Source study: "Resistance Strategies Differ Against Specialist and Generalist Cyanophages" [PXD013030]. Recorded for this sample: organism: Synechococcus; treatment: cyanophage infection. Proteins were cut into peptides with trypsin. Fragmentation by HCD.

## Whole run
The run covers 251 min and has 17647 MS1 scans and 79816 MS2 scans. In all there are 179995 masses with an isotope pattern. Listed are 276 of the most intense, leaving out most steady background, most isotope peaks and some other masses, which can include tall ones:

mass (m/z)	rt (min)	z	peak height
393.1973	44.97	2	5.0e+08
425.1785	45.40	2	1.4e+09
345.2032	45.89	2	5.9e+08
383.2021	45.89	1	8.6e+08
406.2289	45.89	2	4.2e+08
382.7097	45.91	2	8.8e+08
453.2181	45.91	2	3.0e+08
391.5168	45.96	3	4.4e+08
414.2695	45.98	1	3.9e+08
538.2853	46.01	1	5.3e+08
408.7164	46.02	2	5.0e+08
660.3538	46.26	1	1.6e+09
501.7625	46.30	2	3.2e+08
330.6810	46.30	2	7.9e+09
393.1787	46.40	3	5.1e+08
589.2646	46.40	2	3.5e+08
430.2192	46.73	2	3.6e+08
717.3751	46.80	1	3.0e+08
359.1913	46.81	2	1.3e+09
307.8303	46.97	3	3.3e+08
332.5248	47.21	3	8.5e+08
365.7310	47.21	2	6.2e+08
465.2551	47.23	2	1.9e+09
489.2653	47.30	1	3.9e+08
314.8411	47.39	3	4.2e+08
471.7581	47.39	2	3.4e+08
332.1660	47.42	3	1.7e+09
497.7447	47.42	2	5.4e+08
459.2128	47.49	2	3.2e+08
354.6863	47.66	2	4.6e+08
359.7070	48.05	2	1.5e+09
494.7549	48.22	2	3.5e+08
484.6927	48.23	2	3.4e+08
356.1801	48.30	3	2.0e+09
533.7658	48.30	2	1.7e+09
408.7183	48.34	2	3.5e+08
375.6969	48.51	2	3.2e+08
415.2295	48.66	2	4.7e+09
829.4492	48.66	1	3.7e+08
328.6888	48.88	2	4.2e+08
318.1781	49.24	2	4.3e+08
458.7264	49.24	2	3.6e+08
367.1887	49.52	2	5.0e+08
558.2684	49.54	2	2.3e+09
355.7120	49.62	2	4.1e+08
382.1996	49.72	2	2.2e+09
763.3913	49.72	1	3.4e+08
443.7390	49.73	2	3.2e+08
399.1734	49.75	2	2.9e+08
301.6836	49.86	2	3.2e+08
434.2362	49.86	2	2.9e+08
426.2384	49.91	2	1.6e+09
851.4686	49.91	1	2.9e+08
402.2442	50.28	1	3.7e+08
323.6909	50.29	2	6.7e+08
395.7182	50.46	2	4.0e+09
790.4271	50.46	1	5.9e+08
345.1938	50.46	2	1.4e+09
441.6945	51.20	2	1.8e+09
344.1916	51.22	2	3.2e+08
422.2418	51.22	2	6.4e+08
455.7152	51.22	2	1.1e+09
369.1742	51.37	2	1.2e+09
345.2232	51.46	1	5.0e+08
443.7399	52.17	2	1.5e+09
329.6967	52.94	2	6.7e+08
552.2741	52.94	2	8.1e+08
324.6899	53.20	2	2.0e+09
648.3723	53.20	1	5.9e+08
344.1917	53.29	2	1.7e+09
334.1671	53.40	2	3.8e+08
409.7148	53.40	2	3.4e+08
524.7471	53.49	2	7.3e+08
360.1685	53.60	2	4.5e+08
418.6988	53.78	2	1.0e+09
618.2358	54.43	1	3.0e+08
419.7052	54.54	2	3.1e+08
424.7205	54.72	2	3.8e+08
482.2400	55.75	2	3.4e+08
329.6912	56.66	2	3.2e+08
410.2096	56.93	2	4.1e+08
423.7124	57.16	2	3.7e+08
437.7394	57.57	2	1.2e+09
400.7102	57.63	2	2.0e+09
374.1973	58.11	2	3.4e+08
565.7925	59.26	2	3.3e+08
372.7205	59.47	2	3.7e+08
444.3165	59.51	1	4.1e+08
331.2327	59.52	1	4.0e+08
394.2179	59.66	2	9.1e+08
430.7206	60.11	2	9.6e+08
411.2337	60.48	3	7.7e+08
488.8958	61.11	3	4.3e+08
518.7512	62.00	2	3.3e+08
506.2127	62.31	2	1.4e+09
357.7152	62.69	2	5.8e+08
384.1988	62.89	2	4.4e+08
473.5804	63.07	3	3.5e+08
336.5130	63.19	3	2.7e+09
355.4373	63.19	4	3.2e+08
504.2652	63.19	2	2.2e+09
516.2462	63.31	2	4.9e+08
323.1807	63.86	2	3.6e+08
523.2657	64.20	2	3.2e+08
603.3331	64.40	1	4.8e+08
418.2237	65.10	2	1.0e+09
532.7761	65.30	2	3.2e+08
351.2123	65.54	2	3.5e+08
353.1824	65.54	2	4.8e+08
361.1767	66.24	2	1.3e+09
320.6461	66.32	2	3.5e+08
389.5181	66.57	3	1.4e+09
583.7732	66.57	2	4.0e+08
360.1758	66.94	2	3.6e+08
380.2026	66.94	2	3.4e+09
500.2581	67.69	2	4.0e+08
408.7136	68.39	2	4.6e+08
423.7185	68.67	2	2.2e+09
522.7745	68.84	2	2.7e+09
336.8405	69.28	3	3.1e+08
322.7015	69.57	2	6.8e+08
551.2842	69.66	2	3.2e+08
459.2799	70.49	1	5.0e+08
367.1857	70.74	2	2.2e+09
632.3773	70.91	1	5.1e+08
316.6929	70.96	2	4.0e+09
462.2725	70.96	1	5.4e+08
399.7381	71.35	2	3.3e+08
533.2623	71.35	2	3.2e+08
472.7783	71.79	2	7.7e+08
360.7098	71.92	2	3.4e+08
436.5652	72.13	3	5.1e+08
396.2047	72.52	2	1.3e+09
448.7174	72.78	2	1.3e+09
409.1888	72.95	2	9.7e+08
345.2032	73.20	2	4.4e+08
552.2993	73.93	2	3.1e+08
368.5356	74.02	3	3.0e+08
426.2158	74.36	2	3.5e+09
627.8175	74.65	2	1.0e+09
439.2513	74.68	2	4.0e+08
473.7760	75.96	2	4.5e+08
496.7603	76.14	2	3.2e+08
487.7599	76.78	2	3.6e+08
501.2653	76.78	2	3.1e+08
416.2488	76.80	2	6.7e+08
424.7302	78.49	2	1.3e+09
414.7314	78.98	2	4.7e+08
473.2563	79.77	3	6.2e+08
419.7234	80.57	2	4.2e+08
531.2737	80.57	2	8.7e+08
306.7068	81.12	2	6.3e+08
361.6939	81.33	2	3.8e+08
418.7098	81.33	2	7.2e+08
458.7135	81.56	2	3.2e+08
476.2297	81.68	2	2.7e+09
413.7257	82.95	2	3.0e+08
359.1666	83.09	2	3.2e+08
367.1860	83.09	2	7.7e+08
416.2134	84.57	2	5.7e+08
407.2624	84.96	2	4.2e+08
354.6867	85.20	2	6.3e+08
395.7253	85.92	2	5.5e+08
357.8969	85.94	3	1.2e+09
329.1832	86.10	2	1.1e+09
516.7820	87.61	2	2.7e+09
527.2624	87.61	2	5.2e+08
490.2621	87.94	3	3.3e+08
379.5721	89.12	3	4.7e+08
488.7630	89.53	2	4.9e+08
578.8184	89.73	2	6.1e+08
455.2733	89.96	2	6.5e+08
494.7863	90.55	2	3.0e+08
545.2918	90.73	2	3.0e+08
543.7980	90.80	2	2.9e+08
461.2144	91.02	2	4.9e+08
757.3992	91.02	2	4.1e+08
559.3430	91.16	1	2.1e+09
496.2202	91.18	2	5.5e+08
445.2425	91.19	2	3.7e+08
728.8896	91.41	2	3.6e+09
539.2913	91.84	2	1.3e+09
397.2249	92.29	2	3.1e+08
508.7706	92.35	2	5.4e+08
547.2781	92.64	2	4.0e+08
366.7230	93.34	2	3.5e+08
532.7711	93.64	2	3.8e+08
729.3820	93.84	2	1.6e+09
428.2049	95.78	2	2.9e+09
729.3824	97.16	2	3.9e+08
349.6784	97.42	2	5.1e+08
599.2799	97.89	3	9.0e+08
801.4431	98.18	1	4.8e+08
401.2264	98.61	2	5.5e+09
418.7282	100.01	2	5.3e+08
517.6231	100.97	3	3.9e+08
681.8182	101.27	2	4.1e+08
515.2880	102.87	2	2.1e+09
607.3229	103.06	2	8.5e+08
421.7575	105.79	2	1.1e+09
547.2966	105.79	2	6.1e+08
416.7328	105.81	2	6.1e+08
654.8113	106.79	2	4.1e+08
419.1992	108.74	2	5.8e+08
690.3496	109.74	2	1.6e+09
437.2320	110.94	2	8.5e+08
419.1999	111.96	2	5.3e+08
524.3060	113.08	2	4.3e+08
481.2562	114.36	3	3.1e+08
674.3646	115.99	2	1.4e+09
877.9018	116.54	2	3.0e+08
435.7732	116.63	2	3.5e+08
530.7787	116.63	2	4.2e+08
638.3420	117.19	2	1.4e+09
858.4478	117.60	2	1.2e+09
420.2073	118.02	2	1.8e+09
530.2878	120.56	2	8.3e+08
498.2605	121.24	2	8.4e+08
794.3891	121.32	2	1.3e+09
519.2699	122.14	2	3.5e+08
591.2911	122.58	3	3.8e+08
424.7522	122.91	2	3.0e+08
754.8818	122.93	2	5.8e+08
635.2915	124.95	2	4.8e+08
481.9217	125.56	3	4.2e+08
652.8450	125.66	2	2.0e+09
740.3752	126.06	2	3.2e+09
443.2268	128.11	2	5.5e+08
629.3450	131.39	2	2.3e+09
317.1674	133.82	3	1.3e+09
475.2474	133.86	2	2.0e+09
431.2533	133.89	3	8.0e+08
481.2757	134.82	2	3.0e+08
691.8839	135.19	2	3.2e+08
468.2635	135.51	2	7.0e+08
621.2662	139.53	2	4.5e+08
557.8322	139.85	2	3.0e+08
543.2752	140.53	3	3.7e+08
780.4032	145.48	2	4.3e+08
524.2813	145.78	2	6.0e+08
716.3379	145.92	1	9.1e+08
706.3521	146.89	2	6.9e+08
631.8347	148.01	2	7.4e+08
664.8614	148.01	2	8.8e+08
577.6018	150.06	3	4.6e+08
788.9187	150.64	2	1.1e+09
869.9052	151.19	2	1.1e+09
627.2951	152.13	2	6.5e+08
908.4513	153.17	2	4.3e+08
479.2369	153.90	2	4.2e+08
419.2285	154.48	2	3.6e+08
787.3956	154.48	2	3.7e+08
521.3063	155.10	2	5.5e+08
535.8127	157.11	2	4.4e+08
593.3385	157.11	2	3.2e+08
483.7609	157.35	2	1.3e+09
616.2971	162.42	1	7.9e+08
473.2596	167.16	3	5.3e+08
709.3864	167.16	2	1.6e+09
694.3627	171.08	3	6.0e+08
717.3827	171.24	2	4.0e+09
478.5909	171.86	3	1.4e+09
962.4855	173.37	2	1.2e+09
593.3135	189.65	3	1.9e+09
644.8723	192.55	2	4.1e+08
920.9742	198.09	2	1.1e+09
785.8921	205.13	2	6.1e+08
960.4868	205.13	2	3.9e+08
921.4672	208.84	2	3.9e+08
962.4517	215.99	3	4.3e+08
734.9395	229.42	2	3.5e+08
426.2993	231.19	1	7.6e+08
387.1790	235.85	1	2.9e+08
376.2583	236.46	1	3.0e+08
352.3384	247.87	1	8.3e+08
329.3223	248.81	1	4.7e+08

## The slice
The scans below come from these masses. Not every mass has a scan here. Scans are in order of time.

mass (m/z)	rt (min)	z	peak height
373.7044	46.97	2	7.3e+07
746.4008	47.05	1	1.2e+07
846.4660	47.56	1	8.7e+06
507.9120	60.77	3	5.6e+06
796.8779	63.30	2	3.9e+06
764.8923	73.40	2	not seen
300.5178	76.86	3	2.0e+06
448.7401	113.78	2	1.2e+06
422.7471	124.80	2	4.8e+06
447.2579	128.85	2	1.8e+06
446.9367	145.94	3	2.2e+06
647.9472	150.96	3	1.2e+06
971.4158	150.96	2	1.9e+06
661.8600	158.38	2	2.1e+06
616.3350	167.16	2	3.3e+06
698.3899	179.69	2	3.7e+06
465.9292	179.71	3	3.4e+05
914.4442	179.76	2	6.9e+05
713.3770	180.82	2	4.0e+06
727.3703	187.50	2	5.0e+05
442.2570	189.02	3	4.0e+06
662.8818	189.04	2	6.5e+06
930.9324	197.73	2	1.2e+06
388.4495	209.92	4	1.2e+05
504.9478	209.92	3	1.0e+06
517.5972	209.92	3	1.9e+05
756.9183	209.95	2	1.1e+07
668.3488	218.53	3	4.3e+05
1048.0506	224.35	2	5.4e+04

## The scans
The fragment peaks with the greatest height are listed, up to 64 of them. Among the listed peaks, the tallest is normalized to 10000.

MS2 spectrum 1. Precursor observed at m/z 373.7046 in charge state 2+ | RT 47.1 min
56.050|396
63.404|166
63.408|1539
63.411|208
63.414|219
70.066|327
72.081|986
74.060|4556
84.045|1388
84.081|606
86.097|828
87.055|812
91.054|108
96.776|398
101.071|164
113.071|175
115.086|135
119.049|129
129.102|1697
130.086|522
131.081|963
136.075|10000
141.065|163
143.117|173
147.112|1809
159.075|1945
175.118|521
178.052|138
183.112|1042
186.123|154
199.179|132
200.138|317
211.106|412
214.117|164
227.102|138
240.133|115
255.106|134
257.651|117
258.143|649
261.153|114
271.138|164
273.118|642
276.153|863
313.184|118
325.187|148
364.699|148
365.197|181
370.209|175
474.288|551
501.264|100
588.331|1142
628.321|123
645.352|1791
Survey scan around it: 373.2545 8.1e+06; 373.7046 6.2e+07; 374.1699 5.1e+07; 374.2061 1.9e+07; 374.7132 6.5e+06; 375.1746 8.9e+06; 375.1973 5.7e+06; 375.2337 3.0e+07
Fragment assignments:
  72.08 imm V
  74.06 a1
  84.05 imm E-H2O
  84.08 imm K-NH3
  87.06 imm N
  129.10 y1-H2O
  130.09 y1-NH3
  131.08 a2
  141.07 b2-H2O
  147.11 y1
  159.08 b2
  186.12 int. NV-CO
  214.12 int. NV
  255.11 b3-H2O
  258.14 y2-H2O
  271.14 int. GNV
  273.12 b3
  276.15 y2
  313.18 int. NVV
  364.70 parent-H2O^2+
  370.21 int. GNVV
  474.29 y4
  588.33 y5
  628.32 y6-NH3
  645.35 y6
Likeliest peptide: TGNVVEK [near certain, 99%]

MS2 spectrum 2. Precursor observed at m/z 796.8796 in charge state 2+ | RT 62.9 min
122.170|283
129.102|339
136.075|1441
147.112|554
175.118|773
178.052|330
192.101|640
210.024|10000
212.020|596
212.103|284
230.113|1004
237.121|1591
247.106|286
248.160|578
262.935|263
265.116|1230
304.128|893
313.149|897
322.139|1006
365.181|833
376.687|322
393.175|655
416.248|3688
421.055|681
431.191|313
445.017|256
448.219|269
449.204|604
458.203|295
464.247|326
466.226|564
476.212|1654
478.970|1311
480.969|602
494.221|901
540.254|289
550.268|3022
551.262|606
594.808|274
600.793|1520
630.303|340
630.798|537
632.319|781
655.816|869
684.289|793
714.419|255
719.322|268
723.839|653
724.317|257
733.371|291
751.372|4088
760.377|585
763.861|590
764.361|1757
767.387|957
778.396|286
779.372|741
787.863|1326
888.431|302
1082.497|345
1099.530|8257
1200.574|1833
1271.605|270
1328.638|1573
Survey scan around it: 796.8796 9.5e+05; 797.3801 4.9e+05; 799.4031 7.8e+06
Fragment assignments:
  129.10 y1-H2O
  136.08 imm Y
  147.11 y1
  212.10 int. PN
  230.11 int. TGA
  237.12 a2
  247.11 b2-H2O
  248.16 y2
  265.12 b2
  304.13 b3-H2O
  313.15 int. TPN
  322.14 b3
  365.18 a4
  393.18 b4
  416.25 y4
  466.23 a5
  476.21 b5-H2O
  494.22 b5
  550.27 y10^2+
  600.79 y11^2+
  632.32 y6
  655.82 y13-H2O^2+
  684.29 int. PNQQSE
  760.38 y7
  787.86 parent-H2O^2+
  888.43 y8
  1082.50 y10-NH3
  1099.53 y10
  1200.57 y11
  1271.61 y12
  1328.64 y13
Likeliest peptide: YTGATPNQQSEPATK [near certain, 99%]

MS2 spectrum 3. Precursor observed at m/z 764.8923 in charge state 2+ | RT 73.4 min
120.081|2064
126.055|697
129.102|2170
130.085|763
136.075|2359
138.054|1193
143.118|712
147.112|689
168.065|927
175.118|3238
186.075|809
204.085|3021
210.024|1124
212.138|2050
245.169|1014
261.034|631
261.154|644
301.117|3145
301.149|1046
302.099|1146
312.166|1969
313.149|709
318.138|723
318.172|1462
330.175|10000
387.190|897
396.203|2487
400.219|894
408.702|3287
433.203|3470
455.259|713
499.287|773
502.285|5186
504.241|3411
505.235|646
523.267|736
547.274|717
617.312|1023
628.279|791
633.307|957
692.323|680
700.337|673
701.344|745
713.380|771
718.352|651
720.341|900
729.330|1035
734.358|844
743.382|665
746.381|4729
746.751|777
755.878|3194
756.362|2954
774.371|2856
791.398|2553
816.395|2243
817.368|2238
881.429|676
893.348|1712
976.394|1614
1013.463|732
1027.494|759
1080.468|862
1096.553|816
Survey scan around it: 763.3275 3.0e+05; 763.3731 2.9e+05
Fragment assignments:
  175.12 y1
  301.15 b4
  400.22 b5
  408.70 y7^2+
  499.29 b6
  502.29 y4
  617.31 y5
  713.38 b8
  755.88 parent-H2O^2+
  816.40 y7
  1013.46 y9-NH3
  1027.49 b11
Likeliest peptide: ATGAVVVDQAN[Deamidated]GNRR [near certain, 99%]

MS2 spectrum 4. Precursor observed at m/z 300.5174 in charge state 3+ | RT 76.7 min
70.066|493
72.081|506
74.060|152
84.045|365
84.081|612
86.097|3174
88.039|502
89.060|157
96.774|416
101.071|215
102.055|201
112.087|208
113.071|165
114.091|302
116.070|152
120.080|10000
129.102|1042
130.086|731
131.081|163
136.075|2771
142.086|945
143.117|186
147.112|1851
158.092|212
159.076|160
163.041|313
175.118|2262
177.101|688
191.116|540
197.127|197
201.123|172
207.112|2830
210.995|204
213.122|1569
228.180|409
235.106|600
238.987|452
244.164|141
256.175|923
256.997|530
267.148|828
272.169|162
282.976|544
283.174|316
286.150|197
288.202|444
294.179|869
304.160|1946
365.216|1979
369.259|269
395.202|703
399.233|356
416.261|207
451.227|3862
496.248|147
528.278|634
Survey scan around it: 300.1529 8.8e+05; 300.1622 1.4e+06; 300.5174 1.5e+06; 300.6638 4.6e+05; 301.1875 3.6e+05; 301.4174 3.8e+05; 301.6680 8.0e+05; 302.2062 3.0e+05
Fragment assignments:
  72.08 imm V
  84.05 imm Q-NH3
  86.10 imm L/I
  88.04 imm D
  101.07 imm Q
  112.09 imm R-NH3
  120.08 b2-NH3^2+
  158.09 y1-NH3
  175.12 y1
  228.18 a2
  256.18 b2
  288.20 y2
  369.26 b3
  399.23 y3-NH3
  416.26 y3
Likeliest peptide: RVLDQIR [very likely, 95%]

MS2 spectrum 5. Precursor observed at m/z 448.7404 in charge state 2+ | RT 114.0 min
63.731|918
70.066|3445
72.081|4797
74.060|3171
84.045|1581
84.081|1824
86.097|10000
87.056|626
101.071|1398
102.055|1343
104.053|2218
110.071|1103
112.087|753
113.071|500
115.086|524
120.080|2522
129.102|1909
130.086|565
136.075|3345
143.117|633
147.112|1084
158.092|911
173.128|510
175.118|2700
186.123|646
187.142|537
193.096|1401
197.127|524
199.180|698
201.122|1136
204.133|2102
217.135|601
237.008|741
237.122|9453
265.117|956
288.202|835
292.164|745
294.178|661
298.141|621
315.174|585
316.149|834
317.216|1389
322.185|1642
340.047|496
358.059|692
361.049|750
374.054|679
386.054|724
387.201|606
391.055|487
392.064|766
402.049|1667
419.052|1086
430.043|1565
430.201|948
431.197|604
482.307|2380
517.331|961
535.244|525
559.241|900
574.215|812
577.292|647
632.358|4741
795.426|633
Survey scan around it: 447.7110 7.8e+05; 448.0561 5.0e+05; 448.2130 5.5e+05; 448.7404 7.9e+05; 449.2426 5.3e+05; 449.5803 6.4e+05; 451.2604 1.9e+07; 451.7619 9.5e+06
Fragment assignments:
  74.06 a1
  84.08 imm K-NH3
  86.10 imm L/I
  129.10 y1-H2O
  130.09 y1-NH3
  136.08 imm Y
  147.11 y1
  186.12 y2-H2O
  204.13 y2
  237.12 a2
  265.12 b2
  316.15 int. DSI
  317.22 y3
  517.33 y5
  632.36 y6
  795.43 y7
Likeliest peptide: TYDSILGK [near certain, 99%]

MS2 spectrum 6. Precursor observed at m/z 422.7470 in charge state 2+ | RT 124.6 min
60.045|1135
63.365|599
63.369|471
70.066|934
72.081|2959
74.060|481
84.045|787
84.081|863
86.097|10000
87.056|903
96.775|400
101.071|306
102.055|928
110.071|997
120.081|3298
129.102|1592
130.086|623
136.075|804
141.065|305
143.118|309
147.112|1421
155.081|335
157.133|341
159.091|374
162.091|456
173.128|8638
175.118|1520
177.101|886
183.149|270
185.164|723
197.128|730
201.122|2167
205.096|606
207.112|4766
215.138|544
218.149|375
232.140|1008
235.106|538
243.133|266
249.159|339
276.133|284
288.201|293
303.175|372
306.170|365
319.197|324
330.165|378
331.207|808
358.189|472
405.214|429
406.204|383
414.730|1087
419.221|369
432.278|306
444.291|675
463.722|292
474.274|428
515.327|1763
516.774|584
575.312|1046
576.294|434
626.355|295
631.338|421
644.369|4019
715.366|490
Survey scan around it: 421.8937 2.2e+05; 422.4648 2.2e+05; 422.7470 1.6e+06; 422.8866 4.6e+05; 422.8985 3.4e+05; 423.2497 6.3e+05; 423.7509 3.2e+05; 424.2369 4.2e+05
Fragment assignments:
  60.05 a1
  72.08 imm V
  84.05 imm E-H2O
  86.10 imm L/I
  102.06 imm E
  173.13 a2
  175.12 y1
  201.12 b2
  215.14 int. IE-CO
  232.14 y2
  243.13 int. IE
  330.17 b3
  331.21 y3
  444.29 y4
  515.33 y5
  626.36 y6-H2O
  644.37 y6
Likeliest peptide: SIEALVGR [near certain, 99%]

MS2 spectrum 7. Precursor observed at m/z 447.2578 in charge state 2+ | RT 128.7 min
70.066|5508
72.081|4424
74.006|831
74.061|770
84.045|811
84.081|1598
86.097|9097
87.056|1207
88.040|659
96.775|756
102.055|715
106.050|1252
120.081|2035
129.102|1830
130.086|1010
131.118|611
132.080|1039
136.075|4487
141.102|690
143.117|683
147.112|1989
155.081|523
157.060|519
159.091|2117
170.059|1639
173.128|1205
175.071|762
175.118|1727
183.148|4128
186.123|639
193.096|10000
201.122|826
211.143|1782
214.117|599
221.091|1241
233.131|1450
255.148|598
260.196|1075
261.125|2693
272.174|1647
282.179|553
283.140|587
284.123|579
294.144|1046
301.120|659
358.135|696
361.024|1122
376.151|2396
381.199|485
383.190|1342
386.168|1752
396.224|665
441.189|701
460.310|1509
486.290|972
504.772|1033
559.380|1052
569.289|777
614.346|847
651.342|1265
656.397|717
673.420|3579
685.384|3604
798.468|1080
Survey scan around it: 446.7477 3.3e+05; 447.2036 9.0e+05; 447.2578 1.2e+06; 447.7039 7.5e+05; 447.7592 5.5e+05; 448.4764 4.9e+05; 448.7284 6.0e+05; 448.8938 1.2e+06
Fragment assignments:
  72.08 imm V
  84.08 imm K-NH3
  86.10 imm L/I
  87.06 imm N
  129.10 y1-H2O
  130.09 y1-NH3
  136.08 imm Y
  147.11 y1
  193.10 a2
  221.09 b2
  260.20 y2
  460.31 y4
  559.38 y5
  656.40 y6-NH3
  673.42 y6
Likeliest peptide: GYNVSILK [near certain, 99%]

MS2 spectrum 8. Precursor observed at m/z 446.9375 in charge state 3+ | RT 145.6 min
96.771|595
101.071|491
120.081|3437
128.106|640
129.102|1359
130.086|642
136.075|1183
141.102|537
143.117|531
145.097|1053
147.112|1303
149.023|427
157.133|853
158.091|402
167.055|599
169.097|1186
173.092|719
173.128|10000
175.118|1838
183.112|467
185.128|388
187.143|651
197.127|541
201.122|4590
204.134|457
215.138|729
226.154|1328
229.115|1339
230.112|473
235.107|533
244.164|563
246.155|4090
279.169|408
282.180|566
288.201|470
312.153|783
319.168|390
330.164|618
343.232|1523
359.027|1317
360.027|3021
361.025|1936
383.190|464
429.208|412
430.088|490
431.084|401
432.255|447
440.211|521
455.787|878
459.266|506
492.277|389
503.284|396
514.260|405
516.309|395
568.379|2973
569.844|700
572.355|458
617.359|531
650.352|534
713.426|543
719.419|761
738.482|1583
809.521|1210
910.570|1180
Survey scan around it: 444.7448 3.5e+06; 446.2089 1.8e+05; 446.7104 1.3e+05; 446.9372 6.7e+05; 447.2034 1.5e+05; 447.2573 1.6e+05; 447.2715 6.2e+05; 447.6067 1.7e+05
Fragment assignments:
  129.10 y1-H2O
  130.09 y1-NH3
  147.11 y1
  173.13 a2
  183.11 b2-H2O
  201.12 b2
  230.11 int. TAG
  312.15 int. DLT-H2O
  330.16 int. DLT
  343.23 y3
  455.79 y9^2+
  568.38 y5
  569.84 y11^2+
  738.48 y7
  809.52 y8
  910.57 y9
Likeliest peptide: SIDLTAGIPKPVK [near certain, 98%]

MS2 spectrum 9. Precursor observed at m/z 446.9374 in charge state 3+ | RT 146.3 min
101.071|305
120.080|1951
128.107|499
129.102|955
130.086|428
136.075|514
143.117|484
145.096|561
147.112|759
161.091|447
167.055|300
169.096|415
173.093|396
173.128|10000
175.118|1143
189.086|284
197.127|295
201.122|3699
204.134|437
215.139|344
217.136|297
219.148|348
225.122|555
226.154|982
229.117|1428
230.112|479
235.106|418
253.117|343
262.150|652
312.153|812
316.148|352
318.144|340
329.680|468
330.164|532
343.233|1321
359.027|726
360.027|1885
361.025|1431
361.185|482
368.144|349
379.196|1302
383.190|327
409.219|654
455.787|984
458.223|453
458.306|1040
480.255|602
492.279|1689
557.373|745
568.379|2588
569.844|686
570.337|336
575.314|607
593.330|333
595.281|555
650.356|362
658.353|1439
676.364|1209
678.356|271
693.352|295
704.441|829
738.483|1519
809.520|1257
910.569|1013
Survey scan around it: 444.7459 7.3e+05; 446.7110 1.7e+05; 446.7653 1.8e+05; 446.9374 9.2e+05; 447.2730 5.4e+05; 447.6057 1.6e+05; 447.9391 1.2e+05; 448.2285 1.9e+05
Same precursor as scan 8. Recurring here: scan 8's y1, y3, y5, y7, y8, y9, y9^2+ and y11^2+.
Fragment assignments:
  129.10 y1-H2O
  130.09 y1-NH3
  147.11 y1
  173.13 a2
  197.13 int. PV
  201.12 b2
  215.14 int. LT
  226.15 int. PK
  229.12 int. ID
  230.11 int. TAG
  312.15 int. DLT-H2O
  316.15 b3
  330.16 int. DLT
  343.23 y3
  455.79 y9^2+
  568.38 y5
  569.84 y11^2+
  738.48 y7
  809.52 y8
  910.57 y9
Likeliest peptide: SIDLTAGIPKPVK [near certain, 99%]

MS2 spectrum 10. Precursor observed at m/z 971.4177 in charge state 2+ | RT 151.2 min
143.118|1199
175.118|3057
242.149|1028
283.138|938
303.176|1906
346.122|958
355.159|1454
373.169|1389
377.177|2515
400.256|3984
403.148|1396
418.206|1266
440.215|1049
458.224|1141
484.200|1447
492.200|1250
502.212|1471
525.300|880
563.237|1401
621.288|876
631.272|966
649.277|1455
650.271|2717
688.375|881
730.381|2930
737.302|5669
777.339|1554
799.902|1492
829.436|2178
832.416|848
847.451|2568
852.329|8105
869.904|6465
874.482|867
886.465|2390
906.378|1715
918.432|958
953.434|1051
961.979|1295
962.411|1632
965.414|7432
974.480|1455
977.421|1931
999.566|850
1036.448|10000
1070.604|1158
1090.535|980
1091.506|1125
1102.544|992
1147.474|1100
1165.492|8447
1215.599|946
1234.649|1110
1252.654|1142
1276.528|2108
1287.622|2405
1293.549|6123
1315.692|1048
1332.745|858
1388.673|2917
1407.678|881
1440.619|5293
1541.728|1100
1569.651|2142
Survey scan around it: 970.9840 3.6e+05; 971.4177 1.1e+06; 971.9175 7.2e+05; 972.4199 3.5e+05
Fragment assignments:
  175.12 y1
  346.12 int. SEE
  355.16 b4-H2O
  373.17 b4
  377.18 y3
  484.20 b5-H2O
  492.20 y4
  502.21 b5
  563.24 y5
  621.29 a6
  631.27 b6-H2O
  649.28 b6
  650.27 y6
  737.30 y7
  777.34 b7
  852.33 y8
  906.38 b8
  962.41 parent-H2O^2+
  965.41 y9
  977.42 b9
  1036.45 y10
  1147.47 y11-H2O
  1165.49 y11
  1276.53 y12-NH3
  1293.55 y12
  1440.62 y13
  1569.65 y14
Likeliest peptide: VGSEEFQEALDSSADSDR [near certain, 99%]

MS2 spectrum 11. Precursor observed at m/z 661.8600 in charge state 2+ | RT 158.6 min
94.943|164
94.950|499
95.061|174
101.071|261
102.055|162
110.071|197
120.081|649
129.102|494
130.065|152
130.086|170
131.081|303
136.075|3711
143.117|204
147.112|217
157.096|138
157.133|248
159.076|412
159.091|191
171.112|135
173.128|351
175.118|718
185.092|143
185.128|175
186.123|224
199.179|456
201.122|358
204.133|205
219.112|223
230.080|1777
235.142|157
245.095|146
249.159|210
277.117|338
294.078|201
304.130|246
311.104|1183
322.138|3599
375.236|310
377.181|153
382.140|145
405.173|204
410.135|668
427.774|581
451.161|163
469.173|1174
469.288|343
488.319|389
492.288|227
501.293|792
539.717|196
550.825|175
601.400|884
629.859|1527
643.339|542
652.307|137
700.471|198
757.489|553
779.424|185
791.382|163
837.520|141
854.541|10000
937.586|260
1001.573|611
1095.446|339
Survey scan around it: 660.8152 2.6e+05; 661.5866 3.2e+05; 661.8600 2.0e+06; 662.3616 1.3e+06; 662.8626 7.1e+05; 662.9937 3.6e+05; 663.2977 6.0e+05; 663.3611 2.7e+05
Fragment assignments:
  129.10 int. GV-CO
  131.08 a2
  136.08 imm Y
  157.10 int. GV
  159.08 b2
  173.13 int. TV-CO
  175.12 y1
  201.12 int. TV
  245.10 int. M[Oxidation]P
  304.13 b3-H2O
  311.10 int. YM[Oxidation]
  322.14 b3
  375.24 y3
  382.14 int. AYM[Oxidation]
  405.17 b4-CH4SO
  427.77 y8^2+
  451.16 b4-H2O
  469.17 b4
  488.32 y4
  492.29 y9-H2O^2+
  501.29 y9^2+
  601.40 y5
  629.86 parent-CH4SO^2+
  700.47 y6
  757.49 y7
  837.52 y8-NH3
  854.54 y8
  1001.57 y9
Likeliest peptide: SAYM[Oxidation]PGVLLTVR [near certain, 99%]

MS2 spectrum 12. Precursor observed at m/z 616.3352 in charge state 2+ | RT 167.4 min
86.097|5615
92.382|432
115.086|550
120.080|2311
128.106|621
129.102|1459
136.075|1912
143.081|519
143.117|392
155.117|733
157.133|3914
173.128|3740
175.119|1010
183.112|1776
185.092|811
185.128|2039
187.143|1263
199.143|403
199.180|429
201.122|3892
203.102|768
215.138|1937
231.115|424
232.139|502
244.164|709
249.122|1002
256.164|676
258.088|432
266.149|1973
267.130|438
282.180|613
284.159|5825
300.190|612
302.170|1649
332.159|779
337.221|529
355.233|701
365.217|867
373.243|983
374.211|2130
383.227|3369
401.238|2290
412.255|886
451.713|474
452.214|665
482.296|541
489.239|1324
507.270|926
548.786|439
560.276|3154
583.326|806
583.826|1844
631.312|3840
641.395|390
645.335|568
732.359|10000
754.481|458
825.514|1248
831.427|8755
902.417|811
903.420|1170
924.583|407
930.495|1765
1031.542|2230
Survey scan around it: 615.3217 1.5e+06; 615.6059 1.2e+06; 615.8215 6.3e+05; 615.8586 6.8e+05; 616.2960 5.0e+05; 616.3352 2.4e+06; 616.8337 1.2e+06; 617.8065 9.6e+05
Fragment assignments:
  115.09 int. AA-CO
  143.08 int. AA
  173.13 a2
  175.12 y1
  183.11 b2-H2O
  185.09 int. TT-H2O
  199.14 int. VV
  201.12 b2
  203.10 int. TT
  232.14 y2
  282.18 int. TVV-H2O
  284.16 b3-H2O
  300.19 int. TVV
  302.17 b3
  373.24 a4
  374.21 y4
  383.23 b4-H2O
  401.24 b4
  482.30 b5-H2O
  489.24 y5
  507.27 y11-H2O^2+
  560.28 y6
  631.31 y7
  732.36 y8
  831.43 y9
  930.50 y10
  1031.54 y11
Likeliest peptide: VTTVVTAADAAGR [near certain, 99%]

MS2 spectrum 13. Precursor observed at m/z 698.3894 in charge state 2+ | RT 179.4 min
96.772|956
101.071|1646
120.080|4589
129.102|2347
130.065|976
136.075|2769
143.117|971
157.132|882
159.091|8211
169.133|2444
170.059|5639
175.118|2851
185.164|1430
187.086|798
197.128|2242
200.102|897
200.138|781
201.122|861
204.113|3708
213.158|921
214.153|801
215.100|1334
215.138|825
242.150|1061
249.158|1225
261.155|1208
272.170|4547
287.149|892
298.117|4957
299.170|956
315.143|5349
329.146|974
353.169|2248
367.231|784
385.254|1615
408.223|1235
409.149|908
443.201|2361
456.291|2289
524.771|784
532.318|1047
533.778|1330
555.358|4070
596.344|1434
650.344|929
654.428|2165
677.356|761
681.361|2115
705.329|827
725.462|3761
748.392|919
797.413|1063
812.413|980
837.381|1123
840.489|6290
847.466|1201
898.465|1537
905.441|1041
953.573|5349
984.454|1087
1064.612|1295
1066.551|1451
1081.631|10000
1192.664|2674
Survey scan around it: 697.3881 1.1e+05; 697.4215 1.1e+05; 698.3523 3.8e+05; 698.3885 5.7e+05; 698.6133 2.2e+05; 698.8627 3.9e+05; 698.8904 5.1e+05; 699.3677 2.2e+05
Fragment assignments:
  101.07 imm Q
  159.09 imm W
  175.12 y1
  214.15 int. QL-CO
  242.15 int. QL
  272.17 y2
  287.15 a2
  298.12 b2-NH3
  315.14 b2
  385.25 y3
  443.20 b3
  456.29 y4
  532.32 y10-H2O^2+
  555.36 y5
  596.34 y11-H2O^2+
  654.43 y6
  725.46 y7
  840.49 y8
  953.57 y9
  1064.61 y10-NH3
  1081.63 y10
  1192.66 y11-NH3
Likeliest peptide: WQQLDAVVAIPR [near certain, 99%]

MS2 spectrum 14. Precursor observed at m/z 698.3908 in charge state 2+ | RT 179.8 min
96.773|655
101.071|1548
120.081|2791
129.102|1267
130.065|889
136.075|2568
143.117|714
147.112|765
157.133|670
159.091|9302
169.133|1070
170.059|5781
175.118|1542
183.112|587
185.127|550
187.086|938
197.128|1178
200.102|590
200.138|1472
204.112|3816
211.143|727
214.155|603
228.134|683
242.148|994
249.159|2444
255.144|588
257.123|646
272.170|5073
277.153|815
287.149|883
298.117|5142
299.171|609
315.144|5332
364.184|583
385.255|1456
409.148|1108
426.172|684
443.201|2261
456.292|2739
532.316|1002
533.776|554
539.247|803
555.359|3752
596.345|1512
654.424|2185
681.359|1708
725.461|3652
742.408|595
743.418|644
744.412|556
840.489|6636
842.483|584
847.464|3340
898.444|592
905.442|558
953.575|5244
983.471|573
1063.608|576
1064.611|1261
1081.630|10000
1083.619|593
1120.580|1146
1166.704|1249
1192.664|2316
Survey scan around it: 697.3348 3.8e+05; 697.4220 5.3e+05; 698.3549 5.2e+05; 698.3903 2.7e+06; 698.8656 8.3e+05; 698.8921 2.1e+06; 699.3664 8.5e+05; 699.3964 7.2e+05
The same precursor as scan 13 and at about the same time. The peaks in common include scan 13's y3, y4, y5, y6, y7, y8, y9 and y10.
Fragment assignments:
  101.07 imm Q
  157.13 int. AI-CO
  159.09 imm W
  175.12 y1
  185.13 int. AI
  211.14 int. IP
  214.16 int. QL-CO
  242.15 int. QL
  255.14 y2-NH3
  257.12 int. QQ
  272.17 y2
  287.15 a2
  298.12 b2-NH3
  315.14 b2
  385.26 y3
  426.17 b3-NH3
  443.20 b3
  456.29 y4
  532.32 y10-H2O^2+
  555.36 y5
  596.35 y11-H2O^2+
  654.42 y6
  725.46 y7
  840.49 y8
  953.58 y9
  1064.61 y10-NH3
  1081.63 y10
  1192.66 y11-NH3
Likeliest peptide: WQQLDAVVAIPR [near certain, 99%]

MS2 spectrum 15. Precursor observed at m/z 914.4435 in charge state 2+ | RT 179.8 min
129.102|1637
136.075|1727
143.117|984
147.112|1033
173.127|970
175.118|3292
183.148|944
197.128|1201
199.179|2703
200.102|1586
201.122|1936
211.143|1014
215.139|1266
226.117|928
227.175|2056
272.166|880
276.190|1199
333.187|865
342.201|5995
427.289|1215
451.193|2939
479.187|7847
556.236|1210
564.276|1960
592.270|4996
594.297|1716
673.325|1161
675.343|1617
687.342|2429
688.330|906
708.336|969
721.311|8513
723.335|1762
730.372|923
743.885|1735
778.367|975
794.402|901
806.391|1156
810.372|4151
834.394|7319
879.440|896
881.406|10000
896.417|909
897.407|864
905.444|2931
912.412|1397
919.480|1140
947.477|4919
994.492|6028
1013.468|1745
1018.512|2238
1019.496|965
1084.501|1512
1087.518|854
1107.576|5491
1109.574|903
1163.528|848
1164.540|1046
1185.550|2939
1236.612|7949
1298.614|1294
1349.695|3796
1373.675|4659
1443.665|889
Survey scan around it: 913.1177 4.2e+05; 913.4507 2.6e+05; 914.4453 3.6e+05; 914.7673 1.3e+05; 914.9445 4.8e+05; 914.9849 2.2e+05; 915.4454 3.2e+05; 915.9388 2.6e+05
Fragment assignments:
  175.12 y1
  199.18 int. LI-CO
  227.18 int. LI
  333.19 y3
  451.19 a4
  479.19 b4
  564.28 a5
  592.27 b5
  594.30 y5
  675.34 y12^2+
  721.31 b6
  723.34 y6
  743.89 y13^2+
  794.40 y14^2+
  810.37 y7
  834.39 b7
  881.41 y8
  905.44 parent-H2O^2+
  919.48 a8
  947.48 b8
  994.49 y9
  1018.51 b9
  1107.58 y10
  1236.61 y11
  1349.70 y12
Likeliest peptide: [Gln->pyro-Glu]-QETHLELIASENFASR [near certain, 99%]

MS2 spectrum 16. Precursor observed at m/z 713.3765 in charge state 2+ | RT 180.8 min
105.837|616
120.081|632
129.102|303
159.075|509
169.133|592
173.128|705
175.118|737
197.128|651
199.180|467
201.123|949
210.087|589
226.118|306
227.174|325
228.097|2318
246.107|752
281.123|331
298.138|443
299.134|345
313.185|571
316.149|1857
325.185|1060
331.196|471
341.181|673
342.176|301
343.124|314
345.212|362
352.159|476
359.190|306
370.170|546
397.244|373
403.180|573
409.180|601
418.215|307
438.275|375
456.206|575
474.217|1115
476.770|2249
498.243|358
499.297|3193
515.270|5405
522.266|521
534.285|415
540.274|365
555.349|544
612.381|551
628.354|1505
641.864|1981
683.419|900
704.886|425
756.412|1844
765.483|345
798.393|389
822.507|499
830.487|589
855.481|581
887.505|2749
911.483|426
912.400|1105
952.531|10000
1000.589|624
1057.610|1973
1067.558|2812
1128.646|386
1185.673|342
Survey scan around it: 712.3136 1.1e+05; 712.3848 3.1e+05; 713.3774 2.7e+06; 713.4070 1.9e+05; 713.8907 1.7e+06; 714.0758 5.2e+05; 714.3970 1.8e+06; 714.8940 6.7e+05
Fragment assignments:
  159.08 b2
  169.13 int. PV-CO
  173.13 int. SL-CO
  175.12 y1
  197.13 int. PV
  201.12 int. SL
  228.10 b3-H2O
  246.11 b3
  298.14 int. SLD-H2O
  316.15 int. SLD
  325.19 int. PVQ
  331.20 a4
  341.18 b4-H2O
  359.19 b4
  403.18 int. SSLD
  418.22 y3
  456.21 b5-H2O
  474.22 b5
  476.77 y8^2+
  498.24 y4-NH3
  515.27 y4
  534.29 y9^2+
  628.35 y5
  756.41 y6
  798.39 b8
  855.48 y7
  911.48 b9
  952.53 y8
  1067.56 y9
Likeliest peptide: ASSLDPVQIPGWR [near certain, 99%]

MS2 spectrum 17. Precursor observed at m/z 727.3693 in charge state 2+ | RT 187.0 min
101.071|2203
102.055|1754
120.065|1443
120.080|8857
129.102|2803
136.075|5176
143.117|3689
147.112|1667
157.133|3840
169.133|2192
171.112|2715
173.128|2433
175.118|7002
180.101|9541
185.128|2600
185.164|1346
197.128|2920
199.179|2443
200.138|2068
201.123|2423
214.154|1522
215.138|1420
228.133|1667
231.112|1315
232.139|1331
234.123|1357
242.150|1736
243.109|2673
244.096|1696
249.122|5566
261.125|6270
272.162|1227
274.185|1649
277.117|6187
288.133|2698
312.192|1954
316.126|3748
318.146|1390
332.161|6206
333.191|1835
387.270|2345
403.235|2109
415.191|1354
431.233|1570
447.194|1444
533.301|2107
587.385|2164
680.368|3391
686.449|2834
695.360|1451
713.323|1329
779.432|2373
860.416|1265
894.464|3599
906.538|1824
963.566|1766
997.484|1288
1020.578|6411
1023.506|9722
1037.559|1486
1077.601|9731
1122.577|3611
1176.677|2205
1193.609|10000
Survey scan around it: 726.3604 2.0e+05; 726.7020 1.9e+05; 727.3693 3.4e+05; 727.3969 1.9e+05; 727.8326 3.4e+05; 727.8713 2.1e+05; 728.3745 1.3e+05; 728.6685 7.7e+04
Fragment assignments:
  102.06 imm E
  120.08 imm F
  175.12 y1
  197.13 b2-CH4SO
  232.14 y2
  261.13 b2
  272.16 int. ITG
  318.15 int. M[Oxidation]AV
  332.16 b3
  403.24 a4
  431.23 b4
  533.30 y5
  680.37 y6
  779.43 y7
  894.46 y8
  1023.51 y9
  1122.58 y10
  1193.61 y11
Likeliest peptide: LM[Oxidation]AVEDVFSITGR [near certain, 99%]

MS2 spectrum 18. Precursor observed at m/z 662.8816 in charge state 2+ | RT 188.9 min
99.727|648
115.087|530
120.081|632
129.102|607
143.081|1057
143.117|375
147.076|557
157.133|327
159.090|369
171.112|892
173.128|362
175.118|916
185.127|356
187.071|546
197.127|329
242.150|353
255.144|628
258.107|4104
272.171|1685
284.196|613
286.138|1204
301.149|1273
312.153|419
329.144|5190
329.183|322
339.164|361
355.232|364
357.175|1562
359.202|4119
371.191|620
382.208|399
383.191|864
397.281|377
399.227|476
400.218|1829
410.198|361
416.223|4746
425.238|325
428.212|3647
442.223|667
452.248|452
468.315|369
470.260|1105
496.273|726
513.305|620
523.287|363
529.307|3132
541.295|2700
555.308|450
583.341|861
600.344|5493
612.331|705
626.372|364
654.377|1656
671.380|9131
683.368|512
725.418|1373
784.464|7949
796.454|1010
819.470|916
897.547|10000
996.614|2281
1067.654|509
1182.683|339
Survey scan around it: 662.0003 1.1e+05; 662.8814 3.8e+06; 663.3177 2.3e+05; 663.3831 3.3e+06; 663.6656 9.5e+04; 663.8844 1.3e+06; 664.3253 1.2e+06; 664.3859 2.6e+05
Fragment assignments:
  115.09 a2
  143.08 b2
  143.12 int. AV-CO
  157.13 int. LA-CO
  171.11 int. AV
  175.12 y1
  185.13 int. LA
  187.07 int. AD
  242.15 int. AIG
  255.14 y2-NH3
  258.11 b3
  272.17 y2
  284.20 int. AVL
  286.14 int. DAV
  301.15 a4
  329.14 b4
  329.18 int. AIGS
  357.18 int. ADAV
  359.20 y3
  397.28 int. AVLL
  400.22 a5
  410.20 b5-H2O
  416.22 y4
  428.21 b5
  513.31 a6
  523.29 b6-H2O
  529.31 y5
  541.30 b6
  600.34 y6
  654.38 b7
  671.38 y7
  725.42 b8
  784.46 y8
  796.45 b9
  897.55 y9
  996.61 y10
  1067.65 y11
  1182.68 y12
Likeliest peptide: AADAVLLAAIGSPR [near certain, 99%]

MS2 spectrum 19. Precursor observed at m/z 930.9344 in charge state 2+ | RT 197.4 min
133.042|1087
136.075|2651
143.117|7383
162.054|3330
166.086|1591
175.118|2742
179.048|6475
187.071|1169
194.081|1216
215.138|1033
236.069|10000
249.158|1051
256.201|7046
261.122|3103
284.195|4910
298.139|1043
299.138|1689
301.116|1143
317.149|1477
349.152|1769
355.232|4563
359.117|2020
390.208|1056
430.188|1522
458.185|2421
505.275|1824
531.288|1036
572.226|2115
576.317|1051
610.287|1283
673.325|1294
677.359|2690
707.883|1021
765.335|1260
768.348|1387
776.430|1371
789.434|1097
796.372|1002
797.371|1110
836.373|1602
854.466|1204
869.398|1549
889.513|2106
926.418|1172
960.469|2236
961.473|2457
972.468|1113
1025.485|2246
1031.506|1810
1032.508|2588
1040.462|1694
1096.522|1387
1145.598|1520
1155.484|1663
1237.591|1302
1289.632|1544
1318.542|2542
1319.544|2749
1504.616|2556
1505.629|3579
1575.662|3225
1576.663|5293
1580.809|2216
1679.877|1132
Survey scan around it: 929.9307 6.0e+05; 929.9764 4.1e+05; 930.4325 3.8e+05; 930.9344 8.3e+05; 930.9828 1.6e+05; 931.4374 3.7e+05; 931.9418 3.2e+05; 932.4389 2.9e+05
Fragment assignments:
  133.04 imm C(cam)
  179.05 y1
  187.07 b2
  236.07 y2
  349.15 y3
  359.12 b4
  430.19 a5
  458.19 b5
  572.23 b6
  765.34 y7
  768.35 b8
  836.37 y8
  869.40 b9
  926.42 b10
  1025.49 b11
  1096.52 b12
  1289.63 y13
Likeliest peptide: DADGVNPVTGVATLDSLGC[Carbamidomethyl] [near certain, 99%]

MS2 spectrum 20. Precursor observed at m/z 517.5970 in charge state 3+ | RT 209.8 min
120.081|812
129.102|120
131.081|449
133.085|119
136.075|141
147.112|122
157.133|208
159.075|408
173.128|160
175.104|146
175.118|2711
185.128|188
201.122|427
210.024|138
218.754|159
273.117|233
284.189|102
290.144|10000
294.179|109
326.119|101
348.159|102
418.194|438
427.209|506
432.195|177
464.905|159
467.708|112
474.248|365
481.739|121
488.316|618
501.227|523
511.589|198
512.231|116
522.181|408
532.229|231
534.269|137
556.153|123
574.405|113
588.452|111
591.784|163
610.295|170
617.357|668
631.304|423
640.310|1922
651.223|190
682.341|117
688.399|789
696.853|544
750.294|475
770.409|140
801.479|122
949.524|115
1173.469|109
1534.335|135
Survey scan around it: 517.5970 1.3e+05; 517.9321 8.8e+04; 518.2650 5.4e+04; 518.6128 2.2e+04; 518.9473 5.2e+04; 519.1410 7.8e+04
Fragment assignments:
  131.08 a2
  159.08 b2
  175.12 y1
  427.21 y11^3+
  464.91 y12^3+
  488.32 y4
  511.59 parent-H2O^3+
  534.27 y9^2+
  591.78 y10^2+
  617.36 y5
  631.30 y11-H2O^2+
  640.31 y11^2+
  651.22 b6
  688.40 y6
  696.85 y12^2+
  750.29 b7
  801.48 y7
Likeliest peptide: SALPDEVLAESLIR with a calcium ion in place of two protons (+37.947 Da) (unlocalised) [very likely, 90%]

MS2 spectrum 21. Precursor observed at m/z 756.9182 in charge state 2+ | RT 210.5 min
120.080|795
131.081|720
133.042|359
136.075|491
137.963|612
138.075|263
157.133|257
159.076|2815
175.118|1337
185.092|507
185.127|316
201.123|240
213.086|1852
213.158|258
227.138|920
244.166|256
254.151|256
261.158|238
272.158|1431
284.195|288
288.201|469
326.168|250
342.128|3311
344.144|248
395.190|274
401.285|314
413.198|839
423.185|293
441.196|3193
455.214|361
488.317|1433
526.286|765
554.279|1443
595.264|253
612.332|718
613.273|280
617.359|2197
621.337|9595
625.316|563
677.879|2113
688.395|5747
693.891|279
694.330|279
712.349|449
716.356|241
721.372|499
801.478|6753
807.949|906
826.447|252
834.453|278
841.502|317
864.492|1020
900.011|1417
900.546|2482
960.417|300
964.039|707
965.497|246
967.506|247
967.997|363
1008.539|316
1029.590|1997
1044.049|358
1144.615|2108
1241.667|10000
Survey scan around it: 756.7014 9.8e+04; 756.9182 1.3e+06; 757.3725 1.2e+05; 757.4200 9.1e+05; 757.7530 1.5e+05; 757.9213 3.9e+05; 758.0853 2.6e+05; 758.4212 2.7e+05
Relative to scan 20, this peptide measures about 37.95 Da lighter. Recurring here: scan 20's b2, y1, y4, y5, y6 and y7. Moved by the same mass, divided by the ion's charge: scan 20's b6 to 613.27, b7 to 712.35, y11^2+ to 621.34, y12^2+ to 677.88.
Fragment assignments:
  131.08 a2
  157.13 int. AL-CO
  159.08 b2
  175.12 y1
  185.09 int. PD-CO
  185.13 int. AL
  201.12 int. SL
  213.09 int. PD
  213.16 int. VL
  244.17 a3
  254.15 b3-H2O
  272.16 b3
  284.20 int. VLA
  288.20 y2
  326.17 int. LPD
  342.13 int. PDE
  344.14 int. DEV
  401.29 y3
  441.20 int. PDEV
  455.21 int. LPDE
  488.32 y4
  554.28 int. PDEVL
  595.26 b6-H2O
  612.33 y11-H2O^2+
  613.27 b6
  617.36 y5
  621.34 y11^2+
  625.32 int. PDEVLA
  677.88 y12^2+
  688.40 y6
  694.33 b7-H2O
  712.35 b7
  801.48 y7
  900.55 y8
  1029.59 y9
  1144.62 y10
  1241.67 y11
Likeliest peptide: SALPDEVLAESLIR [near certain, 99%]

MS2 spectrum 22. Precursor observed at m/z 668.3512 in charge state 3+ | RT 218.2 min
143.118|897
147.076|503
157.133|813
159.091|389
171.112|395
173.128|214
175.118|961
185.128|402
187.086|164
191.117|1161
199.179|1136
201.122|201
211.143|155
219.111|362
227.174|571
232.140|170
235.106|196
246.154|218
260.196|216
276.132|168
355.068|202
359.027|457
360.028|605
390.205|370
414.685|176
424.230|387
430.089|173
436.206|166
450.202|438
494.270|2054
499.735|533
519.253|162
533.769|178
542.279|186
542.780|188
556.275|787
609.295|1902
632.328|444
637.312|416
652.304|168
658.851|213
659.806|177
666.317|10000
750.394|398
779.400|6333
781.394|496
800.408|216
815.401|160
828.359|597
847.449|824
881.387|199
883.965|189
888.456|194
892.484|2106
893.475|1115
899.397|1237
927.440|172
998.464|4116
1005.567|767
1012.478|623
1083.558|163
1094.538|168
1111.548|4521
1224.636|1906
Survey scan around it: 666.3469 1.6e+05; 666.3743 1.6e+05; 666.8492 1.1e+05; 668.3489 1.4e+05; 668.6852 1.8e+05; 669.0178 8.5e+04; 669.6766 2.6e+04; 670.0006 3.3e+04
Fragment assignments:
  143.12 int. AV-CO
  171.11 int. AV
  175.12 y1
  191.12 a2
  199.18 int. LI-CO
  219.11 b2
  227.17 int. LI
  246.15 y2
  276.13 int. FQ
  390.21 y7^2+
  414.69 b8^2+
  450.20 b9^2+
  494.27 y4
  499.74 b10^2+
  556.28 b11^2+
  609.30 y5
  666.32 y6
  779.40 y7
  828.36 b8
  881.39 b9-H2O
  883.97 y17-H2O^2+
  892.48 y8
  899.40 b9
  998.46 b10
  1005.57 y9
  1083.56 a11
  1111.55 b11
  1224.64 b12
Likeliest peptide: AFQDAGHTAVLIIGDFTAR [near certain, 99%]

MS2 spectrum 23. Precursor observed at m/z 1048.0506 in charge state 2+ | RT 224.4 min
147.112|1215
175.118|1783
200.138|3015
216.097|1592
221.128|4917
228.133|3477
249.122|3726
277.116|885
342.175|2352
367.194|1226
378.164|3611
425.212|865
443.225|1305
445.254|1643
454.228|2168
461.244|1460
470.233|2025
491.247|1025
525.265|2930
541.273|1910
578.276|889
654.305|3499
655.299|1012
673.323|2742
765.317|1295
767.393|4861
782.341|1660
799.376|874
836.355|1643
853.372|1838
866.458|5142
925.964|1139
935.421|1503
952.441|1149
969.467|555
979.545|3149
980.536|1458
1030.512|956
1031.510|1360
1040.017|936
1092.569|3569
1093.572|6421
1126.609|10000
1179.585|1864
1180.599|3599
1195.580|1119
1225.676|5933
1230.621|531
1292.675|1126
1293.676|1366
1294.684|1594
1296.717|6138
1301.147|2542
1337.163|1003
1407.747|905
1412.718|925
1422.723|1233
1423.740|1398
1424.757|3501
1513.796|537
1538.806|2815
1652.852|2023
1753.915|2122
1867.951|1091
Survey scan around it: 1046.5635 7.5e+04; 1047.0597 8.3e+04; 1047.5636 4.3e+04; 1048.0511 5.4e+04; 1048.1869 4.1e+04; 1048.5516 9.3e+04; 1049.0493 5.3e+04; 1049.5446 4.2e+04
Fragment assignments:
  147.11 y1
  200.14 a2
  216.10 int. NT
  228.13 b2
  342.18 b3
  367.19 y3
  425.21 b4-H2O
  443.23 b4
  454.23 y4
  525.27 y5
  654.31 y6
  767.39 y7
  782.34 b7-NH3
  799.38 b7
  853.37 b8-NH3
  866.46 y8
  925.96 y17-NH3^2+
  952.44 b9-NH3
  969.47 b9
  979.55 y9
  1126.61 y10
  1225.68 y11
  1296.72 y12
  1407.75 y13-NH3
  1424.76 y13
  1538.81 y14
  1652.85 y15
  1753.92 y16
  1867.95 y17
Likeliest peptide: NLNTNNQAVFIVLEASGYK [very likely, 90%]

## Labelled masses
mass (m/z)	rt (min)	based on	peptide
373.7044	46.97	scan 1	TGNVVEK
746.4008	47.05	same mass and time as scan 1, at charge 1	TGNVVEK
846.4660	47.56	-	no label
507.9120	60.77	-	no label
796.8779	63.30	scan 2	YTGATPNQQSEPATK
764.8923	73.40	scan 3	ATGAVVVDQAN[Deamidated]GNRR
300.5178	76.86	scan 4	RVLDQIR
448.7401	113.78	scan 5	TYDSILGK
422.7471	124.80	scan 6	SIEALVGR
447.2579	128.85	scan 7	GYNVSILK
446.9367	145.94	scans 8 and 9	SIDLTAGIPKPVK
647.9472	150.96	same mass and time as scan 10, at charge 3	VGSEEFQEALDSSADSDR
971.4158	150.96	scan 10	VGSEEFQEALDSSADSDR
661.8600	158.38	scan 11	SAYM[Oxidation]PGVLLTVR
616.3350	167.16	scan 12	VTTVVTAADAAGR
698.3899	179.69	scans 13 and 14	WQQLDAVVAIPR
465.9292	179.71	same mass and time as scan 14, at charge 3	WQQLDAVVAIPR
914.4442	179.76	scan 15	[Gln->pyro-Glu]-QETHLELIASENFASR
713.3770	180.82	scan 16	ASSLDPVQIPGWR
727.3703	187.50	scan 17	LM[Oxidation]AVEDVFSITGR
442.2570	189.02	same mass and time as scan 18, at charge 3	AADAVLLAAIGSPR
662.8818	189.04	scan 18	AADAVLLAAIGSPR
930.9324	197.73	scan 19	DADGVNPVTGVATLDSLGC[Carbamidomethyl]
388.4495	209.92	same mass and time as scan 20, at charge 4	SALPDEVLAESLIR + a calcium ion in place of two protons (+37.947 Da) (site open)
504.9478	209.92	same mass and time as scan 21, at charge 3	SALPDEVLAESLIR
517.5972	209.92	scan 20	SALPDEVLAESLIR plus a calcium ion in place of two protons (+37.947 Da), site not determined
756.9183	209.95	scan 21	SALPDEVLAESLIR
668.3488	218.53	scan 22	AFQDAGHTAVLIIGDFTAR
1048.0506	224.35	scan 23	NLNTNNQAVFIVLEASGYK